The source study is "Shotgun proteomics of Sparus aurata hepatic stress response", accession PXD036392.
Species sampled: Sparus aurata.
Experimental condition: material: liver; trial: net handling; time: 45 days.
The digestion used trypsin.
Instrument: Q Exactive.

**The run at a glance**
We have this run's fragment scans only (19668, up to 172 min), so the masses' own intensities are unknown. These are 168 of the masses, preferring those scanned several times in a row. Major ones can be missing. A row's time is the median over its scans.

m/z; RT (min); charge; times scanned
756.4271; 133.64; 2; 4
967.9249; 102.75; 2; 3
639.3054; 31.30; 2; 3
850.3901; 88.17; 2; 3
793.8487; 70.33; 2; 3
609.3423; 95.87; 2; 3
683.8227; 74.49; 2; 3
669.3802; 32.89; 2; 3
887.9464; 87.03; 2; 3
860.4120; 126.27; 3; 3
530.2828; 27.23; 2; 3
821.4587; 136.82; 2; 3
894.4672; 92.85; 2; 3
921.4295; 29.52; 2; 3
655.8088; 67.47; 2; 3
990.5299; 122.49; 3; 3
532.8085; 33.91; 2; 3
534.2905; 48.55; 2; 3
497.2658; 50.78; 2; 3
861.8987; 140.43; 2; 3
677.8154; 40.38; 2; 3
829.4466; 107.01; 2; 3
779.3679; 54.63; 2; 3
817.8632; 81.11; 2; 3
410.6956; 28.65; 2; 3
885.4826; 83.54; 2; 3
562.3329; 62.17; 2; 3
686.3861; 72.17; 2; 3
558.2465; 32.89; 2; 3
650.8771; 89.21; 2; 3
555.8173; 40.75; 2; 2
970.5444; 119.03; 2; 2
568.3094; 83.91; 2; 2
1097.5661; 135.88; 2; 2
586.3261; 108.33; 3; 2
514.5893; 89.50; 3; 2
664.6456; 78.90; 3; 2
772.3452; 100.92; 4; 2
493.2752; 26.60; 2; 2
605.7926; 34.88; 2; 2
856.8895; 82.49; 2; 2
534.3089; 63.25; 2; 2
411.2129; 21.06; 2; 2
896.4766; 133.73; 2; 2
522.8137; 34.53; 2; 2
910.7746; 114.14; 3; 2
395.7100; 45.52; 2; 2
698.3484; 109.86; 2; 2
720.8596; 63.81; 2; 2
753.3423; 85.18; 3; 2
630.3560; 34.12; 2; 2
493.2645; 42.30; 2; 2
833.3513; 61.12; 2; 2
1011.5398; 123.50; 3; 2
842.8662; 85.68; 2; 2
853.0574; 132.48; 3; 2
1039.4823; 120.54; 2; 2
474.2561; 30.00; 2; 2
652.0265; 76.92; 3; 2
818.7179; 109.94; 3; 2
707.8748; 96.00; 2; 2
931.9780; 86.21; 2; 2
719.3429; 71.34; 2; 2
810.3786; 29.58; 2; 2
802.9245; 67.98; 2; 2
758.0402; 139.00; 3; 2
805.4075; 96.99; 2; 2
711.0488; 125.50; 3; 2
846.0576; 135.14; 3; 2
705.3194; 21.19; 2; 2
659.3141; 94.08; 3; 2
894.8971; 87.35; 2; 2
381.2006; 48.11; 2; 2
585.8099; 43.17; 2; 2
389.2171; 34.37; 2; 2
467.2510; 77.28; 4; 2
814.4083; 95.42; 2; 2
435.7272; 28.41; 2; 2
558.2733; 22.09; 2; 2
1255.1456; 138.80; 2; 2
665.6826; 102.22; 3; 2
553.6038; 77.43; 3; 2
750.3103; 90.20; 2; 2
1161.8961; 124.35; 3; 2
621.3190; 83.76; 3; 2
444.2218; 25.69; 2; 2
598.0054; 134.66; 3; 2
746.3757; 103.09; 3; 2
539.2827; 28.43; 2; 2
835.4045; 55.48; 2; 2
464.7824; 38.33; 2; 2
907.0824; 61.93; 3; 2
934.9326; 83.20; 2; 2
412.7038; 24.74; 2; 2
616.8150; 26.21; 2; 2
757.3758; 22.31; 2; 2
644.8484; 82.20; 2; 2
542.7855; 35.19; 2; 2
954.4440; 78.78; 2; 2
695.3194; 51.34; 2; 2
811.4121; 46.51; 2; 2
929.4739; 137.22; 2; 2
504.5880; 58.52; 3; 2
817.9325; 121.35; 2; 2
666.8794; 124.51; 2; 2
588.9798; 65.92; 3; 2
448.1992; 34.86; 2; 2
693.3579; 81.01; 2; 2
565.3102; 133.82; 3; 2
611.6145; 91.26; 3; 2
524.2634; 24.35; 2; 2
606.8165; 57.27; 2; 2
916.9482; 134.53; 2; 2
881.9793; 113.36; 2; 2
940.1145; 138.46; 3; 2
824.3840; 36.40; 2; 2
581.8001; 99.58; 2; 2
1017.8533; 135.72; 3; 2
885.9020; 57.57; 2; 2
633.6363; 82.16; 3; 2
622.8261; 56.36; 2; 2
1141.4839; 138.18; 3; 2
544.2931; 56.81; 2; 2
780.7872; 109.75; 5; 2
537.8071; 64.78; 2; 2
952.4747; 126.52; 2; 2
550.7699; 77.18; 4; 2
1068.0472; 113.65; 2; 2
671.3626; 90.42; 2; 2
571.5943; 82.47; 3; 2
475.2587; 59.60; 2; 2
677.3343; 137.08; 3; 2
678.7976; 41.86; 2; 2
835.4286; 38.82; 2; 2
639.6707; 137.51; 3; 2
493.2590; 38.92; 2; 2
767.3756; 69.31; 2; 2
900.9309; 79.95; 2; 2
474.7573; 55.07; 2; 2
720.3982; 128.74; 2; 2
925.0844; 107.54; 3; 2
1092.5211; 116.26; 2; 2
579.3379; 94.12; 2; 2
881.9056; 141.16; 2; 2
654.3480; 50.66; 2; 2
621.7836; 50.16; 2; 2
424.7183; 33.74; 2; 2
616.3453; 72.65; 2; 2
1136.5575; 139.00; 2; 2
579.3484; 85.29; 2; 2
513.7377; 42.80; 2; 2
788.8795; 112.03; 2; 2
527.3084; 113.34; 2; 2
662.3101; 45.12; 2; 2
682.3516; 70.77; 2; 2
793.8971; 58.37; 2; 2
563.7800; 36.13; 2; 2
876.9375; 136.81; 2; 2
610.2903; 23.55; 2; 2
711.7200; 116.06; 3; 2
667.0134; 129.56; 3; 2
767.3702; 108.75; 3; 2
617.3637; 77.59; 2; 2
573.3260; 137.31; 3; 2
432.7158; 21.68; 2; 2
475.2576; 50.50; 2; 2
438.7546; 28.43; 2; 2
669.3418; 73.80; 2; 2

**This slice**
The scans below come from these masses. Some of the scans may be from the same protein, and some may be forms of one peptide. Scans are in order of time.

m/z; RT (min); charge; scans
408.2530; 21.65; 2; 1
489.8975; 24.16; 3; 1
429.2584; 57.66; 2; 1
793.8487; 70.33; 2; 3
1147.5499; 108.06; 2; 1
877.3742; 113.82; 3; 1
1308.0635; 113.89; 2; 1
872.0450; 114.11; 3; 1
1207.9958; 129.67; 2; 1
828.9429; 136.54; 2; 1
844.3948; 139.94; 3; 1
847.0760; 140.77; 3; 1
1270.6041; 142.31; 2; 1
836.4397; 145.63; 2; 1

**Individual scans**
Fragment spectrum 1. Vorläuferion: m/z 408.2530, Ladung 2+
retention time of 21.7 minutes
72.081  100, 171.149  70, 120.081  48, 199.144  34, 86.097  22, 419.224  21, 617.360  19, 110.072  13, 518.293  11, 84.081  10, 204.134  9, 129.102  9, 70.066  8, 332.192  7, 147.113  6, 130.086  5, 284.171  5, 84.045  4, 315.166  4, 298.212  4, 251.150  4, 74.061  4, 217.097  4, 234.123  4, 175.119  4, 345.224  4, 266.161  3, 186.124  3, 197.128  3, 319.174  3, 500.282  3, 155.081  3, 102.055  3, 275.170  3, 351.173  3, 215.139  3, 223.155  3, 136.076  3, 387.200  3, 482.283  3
ID: VVVVSGAGK (confident, 99%)
Protein: Delta(3,5)-Delta(2,4)-dienoyl-CoA isomerase, mitochondrial (ECH1, A0A671US24)
Fragment ions:
72.081	immonium V
84.081	immonium K-NH3
129.102	y1-H2O
130.086	y1-NH3
147.113	y1
171.149	a2
186.124	y2-H2O
199.144	b2
204.134	y2
275.170	y3
298.212	b3
315.166	y4-NH3
332.192	y4
419.224	y5
500.282	y6-H2O
518.293	y6
617.360	y7

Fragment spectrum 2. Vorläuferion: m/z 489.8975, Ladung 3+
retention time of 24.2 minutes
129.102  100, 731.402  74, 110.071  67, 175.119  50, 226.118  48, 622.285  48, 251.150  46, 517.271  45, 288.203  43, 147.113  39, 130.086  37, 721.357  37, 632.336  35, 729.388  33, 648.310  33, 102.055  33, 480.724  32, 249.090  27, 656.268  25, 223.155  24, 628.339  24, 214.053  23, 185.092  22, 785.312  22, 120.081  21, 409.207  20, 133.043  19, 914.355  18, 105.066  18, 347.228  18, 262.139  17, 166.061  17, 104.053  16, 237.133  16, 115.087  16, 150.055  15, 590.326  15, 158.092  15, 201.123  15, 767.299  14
ID: TKPQVEESC(cam)FDK (confident, 99%)
Protein: Fibronectin (FN1, A0A671XPU4)
Fragment ions:
102.055	immonium E
120.081	immonium F
129.102	y1-H2O
130.086	y1-NH3
133.043	immonium C(cam)
147.113	y1
262.139	y2
409.207	y3
656.268	y5
767.299	y6-H2O
785.312	y6
914.355	y7

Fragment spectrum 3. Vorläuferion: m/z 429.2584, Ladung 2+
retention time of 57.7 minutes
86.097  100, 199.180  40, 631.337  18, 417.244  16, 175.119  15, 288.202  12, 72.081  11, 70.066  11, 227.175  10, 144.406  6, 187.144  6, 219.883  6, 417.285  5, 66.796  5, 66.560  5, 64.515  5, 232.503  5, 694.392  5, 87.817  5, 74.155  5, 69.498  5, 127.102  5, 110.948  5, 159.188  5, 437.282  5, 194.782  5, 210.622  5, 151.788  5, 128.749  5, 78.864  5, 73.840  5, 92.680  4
ID: IIVDELR (tentative, 40%); or ILVDELR (doubtful, 10%)
Mass alone cannot separate the I and L versions.
Protein: Small ribosomal subunit protein RACK1 (RACK1, A0A671VDH3), if the peptide is right
Fragment ions under the best match:
72.081	immonium V
86.097	immonium L/I
175.119	y1
199.180	a2
227.175	b2
288.202	y2
417.244	y3
631.337	y5

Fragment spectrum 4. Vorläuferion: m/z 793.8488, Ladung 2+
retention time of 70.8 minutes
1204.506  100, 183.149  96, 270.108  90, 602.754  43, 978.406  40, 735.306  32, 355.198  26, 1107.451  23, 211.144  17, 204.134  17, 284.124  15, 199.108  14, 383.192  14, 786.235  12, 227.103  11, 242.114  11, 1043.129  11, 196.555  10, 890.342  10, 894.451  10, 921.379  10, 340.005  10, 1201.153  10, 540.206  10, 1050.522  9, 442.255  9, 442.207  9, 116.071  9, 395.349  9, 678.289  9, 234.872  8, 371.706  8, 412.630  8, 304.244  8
ID: GDPIPEGWGC(cam)DAQGK (confident, 99%)
Protein: Uncharacterized oxidoreductase YjmC-like (LOC115587339, A0A671UD72)
Fragment ions:
183.149	int. PI-CO
199.108	int. PE-CO
204.134	y2
211.144	int. PI
227.103	int. PE
242.114	a3
270.108	b3
284.124	int. PEG
355.198	a4
383.192	b4
602.754	y11++
678.289	y6
735.306	y7
921.379	y8
978.406	y9
1107.451	y10
1204.506	y11

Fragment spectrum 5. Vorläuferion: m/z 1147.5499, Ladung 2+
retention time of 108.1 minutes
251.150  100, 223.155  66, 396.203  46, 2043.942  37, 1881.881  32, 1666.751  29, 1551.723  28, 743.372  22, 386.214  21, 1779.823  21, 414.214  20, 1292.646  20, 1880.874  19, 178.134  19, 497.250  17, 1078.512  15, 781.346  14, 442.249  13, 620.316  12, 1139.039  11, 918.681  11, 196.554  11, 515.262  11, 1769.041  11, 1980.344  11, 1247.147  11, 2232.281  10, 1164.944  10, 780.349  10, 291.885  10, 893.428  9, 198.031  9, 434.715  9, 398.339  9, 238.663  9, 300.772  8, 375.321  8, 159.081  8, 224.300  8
ID: HLYTLDSGDTINALC(cam)FSPNR (confident, 99%)
Protein: Small ribosomal subunit protein RACK1 (RACK1, A0A671VDH3)
Fragment ions:
223.155	a2
251.150	b2
386.214	y3
396.203	b3-H2O
414.214	b3
497.250	b4-H2O
515.262	b4
620.316	y5
743.372	b6
780.349	y6
893.428	y7
1078.512	y9
1139.039	precursor-NH3++
1292.646	y11
1551.723	y14
1666.751	y15
1779.823	y16
1880.874	y17
1881.881	y17 isotope
2043.942	y18

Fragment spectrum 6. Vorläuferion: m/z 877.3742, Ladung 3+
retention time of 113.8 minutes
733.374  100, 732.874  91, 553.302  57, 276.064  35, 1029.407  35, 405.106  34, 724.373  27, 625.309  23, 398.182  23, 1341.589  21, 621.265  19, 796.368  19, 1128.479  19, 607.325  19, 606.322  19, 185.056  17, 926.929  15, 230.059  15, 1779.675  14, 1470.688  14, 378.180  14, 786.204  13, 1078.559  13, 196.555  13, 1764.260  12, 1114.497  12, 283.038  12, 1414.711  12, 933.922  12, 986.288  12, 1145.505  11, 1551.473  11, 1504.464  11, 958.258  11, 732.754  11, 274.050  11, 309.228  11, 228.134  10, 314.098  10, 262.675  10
ID: C(cam)DEM(ox)GGIPYHINVVNYMNEC(cam)AK (fairly confident, 90%)
Protein: Uncharacterized oxidoreductase YjmC-like (LOC115587339, A0A671UD72)
Fragment ions:
228.134	int. GGI
276.064	b2
378.180	y3
398.182	int. PYH
405.106	b3
621.265	y5
625.309	int. PYHIN
724.373	int. PYHINV
796.368	y13++
1029.407	y8
1128.479	y9
1341.589	y11

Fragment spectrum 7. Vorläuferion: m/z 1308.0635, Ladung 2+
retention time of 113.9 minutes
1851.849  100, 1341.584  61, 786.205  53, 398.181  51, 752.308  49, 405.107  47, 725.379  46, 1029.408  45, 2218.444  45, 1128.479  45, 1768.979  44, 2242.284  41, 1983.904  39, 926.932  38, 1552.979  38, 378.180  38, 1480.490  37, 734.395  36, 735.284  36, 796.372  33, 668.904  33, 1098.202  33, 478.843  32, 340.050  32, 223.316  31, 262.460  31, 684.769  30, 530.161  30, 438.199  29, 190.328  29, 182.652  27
ID: C(cam)DEMGGIPYHINVVNYMNEC(cam)AK via the M+1 peak (fairly confident, 90%)
Protein: Uncharacterized oxidoreductase YjmC-like (LOC115587339, A0A671UD72)
Fragment ions:
378.180	y3
398.181	int. PYH
405.107	b3
735.284	y6-NH3
752.308	y6
796.372	y13++
1029.408	y8
1128.479	y9
1341.584	y11
1851.849	y15

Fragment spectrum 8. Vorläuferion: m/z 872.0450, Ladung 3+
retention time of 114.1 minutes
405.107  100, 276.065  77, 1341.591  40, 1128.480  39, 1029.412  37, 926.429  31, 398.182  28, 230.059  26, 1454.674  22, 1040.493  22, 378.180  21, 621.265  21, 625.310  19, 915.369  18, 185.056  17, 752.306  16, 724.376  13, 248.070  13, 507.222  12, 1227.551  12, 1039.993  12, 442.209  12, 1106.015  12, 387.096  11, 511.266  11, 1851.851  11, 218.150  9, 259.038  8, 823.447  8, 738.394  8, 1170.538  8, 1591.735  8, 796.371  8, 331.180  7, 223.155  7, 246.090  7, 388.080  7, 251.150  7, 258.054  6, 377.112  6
Against scan 6, the neutral mass is about 15.99 Da lighter. Shared peaks include that scan's b2, b3, y3, y5, y8, y9, y11 and y13++.
ID: C(cam)DEMGGIPYHINVVNYMNEC(cam)AK (confident, 99%)
Protein: Uncharacterized oxidoreductase YjmC-like (LOC115587339, A0A671UD72)
Fragment ions:
218.150	y2
223.155	int. HI-CO
246.090	int. MN
248.070	a2
251.150	int. HI
258.054	b2-H2O
276.065	b2
377.112	a3
378.180	y3
387.096	b3-H2O
398.182	int. PYH
405.107	b3
507.222	y4
511.266	int. IPYH
621.265	y5
625.310	int. PYHIN
724.376	int. PYHINV
752.306	y6
796.371	y13++
915.369	y7
926.429	y15++
1029.412	y8
1039.993	y18++
1040.493	y18++ isotope
1128.480	y9
1227.551	y10
1341.591	y11
1454.674	y12
1591.735	y13
1851.851	y15

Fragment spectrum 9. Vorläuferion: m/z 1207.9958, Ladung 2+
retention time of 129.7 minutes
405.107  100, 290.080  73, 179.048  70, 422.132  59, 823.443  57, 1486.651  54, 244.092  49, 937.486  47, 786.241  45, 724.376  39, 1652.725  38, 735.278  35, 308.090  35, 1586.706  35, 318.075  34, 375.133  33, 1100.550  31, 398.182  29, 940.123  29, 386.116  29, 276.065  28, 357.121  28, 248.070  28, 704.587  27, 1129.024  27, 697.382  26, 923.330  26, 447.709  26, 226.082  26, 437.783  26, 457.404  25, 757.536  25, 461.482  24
Compared with scan 8, the neutral mass is about 199.14 Da lighter. Recurring here: that scan's b2 and b3. Shifted by that mass: that scan's y3 to 179.048 (y1 here), y4 to 308.090 (y2 here), y5 to 422.132 (y3 here), y15 to 1652.725 (y13 here).
ID: C(cam)DEMGGIPYHINVVNYMNEC(cam) (fairly confident, 90%)
Protein: Uncharacterized oxidoreductase YjmC-like (LOC115587339, A0A671UD72)
Fragment ions:
179.048	y1
248.070	a2
276.065	b2
290.080	y2-H2O
308.090	y2
357.121	int. MNE-H2O
375.133	int. MNE
398.182	int. PYH
405.107	b3
422.132	y3
724.376	int. PYHINV
1486.651	b13
1652.725	y13

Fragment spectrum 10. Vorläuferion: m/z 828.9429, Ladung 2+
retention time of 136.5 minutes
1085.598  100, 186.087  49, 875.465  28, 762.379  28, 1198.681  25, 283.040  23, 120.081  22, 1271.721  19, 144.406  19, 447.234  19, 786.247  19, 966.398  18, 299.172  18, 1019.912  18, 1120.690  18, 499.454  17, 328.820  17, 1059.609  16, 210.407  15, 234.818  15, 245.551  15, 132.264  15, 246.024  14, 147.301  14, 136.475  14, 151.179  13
ID: GQIC(cam)LPIISVENWK (confident, 99%)
Protein: E2 ubiquitin-conjugating enzyme (ube2l3a, A0A671TQB6)
Fragment ions:
186.087	b2
299.172	b3
447.234	y3
762.379	y6
875.465	y7
1085.598	y9
1198.681	y10

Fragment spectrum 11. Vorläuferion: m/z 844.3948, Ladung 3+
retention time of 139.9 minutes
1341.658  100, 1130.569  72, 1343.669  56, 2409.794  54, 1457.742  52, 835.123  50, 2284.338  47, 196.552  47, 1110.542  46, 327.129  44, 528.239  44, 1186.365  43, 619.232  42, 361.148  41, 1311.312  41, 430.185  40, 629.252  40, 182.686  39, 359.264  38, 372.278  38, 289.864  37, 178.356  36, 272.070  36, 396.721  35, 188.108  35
ID: GWWVAC(cam)IDMAPNDEANENVIVK (tentative, 60%)
Protein: Dihydropteridine reductase (QDPR, A0A671W1N9), if the peptide is right
Fragment ions:
327.129	int. PND
359.264	y3
430.185	b3
1130.569	y10
1341.658	y12

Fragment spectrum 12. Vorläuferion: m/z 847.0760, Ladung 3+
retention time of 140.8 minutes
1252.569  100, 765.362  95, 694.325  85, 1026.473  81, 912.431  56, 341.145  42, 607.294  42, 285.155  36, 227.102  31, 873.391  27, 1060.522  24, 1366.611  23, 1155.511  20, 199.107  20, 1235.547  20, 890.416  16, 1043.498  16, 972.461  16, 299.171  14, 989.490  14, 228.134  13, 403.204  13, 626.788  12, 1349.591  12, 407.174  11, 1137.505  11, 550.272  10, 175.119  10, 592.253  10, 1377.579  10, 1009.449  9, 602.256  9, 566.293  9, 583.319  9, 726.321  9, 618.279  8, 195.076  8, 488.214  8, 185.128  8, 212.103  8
ID: VANLGQC(cam)FVAINPENFASGFNNR (confident, 99%)
Protein: Uncharacterized oxidoreductase YjmC-like (LOC115587339, A0A671UD72)
Fragment ions:
175.119	y1
185.128	int. AI
199.107	int. PE-CO
212.103	int. NP
227.102	int. PE
228.134	int. NL
285.155	b3
299.171	int. ANL
341.145	int. NPE
403.204	y3
407.174	int. C(cam)FV
488.214	int. PENF
550.272	y4
566.293	b6-NH3
583.319	b6
607.294	y5
618.279	y11-NH3++
626.788	y11++
694.325	y6
726.321	b7-NH3
765.362	y7
873.391	b8-NH3
890.416	b8
912.431	y8
972.461	b9-NH3
989.490	b9
1009.449	y9-NH3
1026.473	y9
1043.498	b10-NH3
1060.522	b10
1137.505	y10-H2O
1155.511	y10
1235.547	y11-NH3
1252.569	y11
1349.591	y12-NH3
1366.611	y12

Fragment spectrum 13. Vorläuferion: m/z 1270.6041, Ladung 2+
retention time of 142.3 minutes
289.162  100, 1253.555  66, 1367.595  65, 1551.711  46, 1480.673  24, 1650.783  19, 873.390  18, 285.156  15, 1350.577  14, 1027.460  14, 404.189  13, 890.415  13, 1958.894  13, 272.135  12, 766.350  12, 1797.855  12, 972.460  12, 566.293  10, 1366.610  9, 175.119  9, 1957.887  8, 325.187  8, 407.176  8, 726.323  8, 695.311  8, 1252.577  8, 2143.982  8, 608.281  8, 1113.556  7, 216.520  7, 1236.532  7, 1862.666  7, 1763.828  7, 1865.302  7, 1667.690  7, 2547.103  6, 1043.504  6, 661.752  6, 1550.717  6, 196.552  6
Relative to scan 12, the neutral mass is about 0.99 Da heavier. The peaks in common include scan 12's b3, b8 and y1. Shifted by that mass: scan 12's y3 to 404.189, y5 to 608.281, y6 to 695.311, y7 to 766.350, y9 to 1027.460.
ID: VANLGQC(cam)FVAINPENFASGFN(deam)NR (confident, 98%)
Protein: Uncharacterized oxidoreductase YjmC-like (LOC115587339, A0A671UD72)
Fragment ions:
175.119	y1
272.135	y2-NH3
285.156	b3
289.162	y2
325.187	int. INP
404.189	y3
407.176	int. C(cam)FV
566.293	b6-NH3
608.281	y5
695.311	y6
726.323	b7-NH3
766.350	y7
873.390	b8-NH3
890.415	b8
972.460	b9-NH3
1027.460	y9
1043.504	b10-NH3
1236.532	y11-NH3
1253.555	y11
1350.577	y12-NH3
1367.595	y12
1480.673	y13
1551.711	y14
1650.783	y15
1797.855	y16
1957.887	y17
1958.894	y17 isotope

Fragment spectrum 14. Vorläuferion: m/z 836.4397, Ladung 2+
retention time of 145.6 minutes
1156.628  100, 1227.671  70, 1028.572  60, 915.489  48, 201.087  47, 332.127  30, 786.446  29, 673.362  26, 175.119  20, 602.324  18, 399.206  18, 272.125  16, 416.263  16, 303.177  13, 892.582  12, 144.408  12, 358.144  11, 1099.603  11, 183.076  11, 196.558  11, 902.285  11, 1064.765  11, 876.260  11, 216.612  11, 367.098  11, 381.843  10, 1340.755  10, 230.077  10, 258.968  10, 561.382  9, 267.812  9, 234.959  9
ID: EAMLAGALEIAGEIAGR (confident, 99%)
Protein: Delta(3,5)-Delta(2,4)-dienoyl-CoA isomerase, mitochondrial (ECH1, A0A671US24)
Fragment ions:
175.119	y1
183.076	b2-H2O
201.087	b2
303.177	y3
332.127	b3
416.263	y4
602.324	y6
673.362	y7
786.446	y8
915.489	y9
1028.572	y10
1099.603	y11
1156.628	y12
1227.671	y13
1340.755	y14

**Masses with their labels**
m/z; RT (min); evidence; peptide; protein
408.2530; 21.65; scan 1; VVVVSGAGK; ECH1
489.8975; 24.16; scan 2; TKPQVEESC(cam)FDK; FN1
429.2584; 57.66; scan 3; IIVDELR (only a guess); RACK1, if the peptide is right
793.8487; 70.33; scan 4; GDPIPEGWGC(cam)DAQGK; Uncharacterized oxidoreductase YjmC-like (A0A671UD72)
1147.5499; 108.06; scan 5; HLYTLDSGDTINALC(cam)FSPNR; RACK1
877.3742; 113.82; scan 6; C(cam)DEM(ox)GGIPYHINVVNYMNEC(cam)AK; Uncharacterized oxidoreductase YjmC-like (A0A671UD72)
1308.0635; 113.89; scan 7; C(cam)DEMGGIPYHINVVNYMNEC(cam)AK via the M+1 peak; Uncharacterized oxidoreductase YjmC-like (A0A671UD72)
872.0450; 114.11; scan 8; C(cam)DEMGGIPYHINVVNYMNEC(cam)AK; Uncharacterized oxidoreductase YjmC-like (A0A671UD72)
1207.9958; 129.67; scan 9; C(cam)DEMGGIPYHINVVNYMNEC(cam); Uncharacterized oxidoreductase YjmC-like (A0A671UD72)
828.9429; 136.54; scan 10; GQIC(cam)LPIISVENWK; ube2l3a
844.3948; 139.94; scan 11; GWWVAC(cam)IDMAPNDEANENVIVK (uncertain); QDPR, if the peptide is right
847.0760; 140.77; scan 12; VANLGQC(cam)FVAINPENFASGFNNR; Uncharacterized oxidoreductase YjmC-like (A0A671UD72)
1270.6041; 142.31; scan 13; VANLGQC(cam)FVAINPENFASGFN(deam)NR; Uncharacterized oxidoreductase YjmC-like (A0A671UD72)
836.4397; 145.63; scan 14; EAMLAGALEIAGEIAGR; ECH1

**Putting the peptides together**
- Scans 1 and 14: 2 peptides of Delta(3,5)-Delta(2,4)-dienoyl-CoA isomerase, mitochondrial (ECH1, A0A671US24). These scans cover residues 81-89 and 228-244 of its 305 residues.
- Scans 4, 6, 7, 8, 9, 12 and 13: 4 peptides of Uncharacterized oxidoreductase YjmC-like (LOC115587339, A0A671UD72). These scans cover residues 195-209, 269-291 and 325-346 of its 362 residues.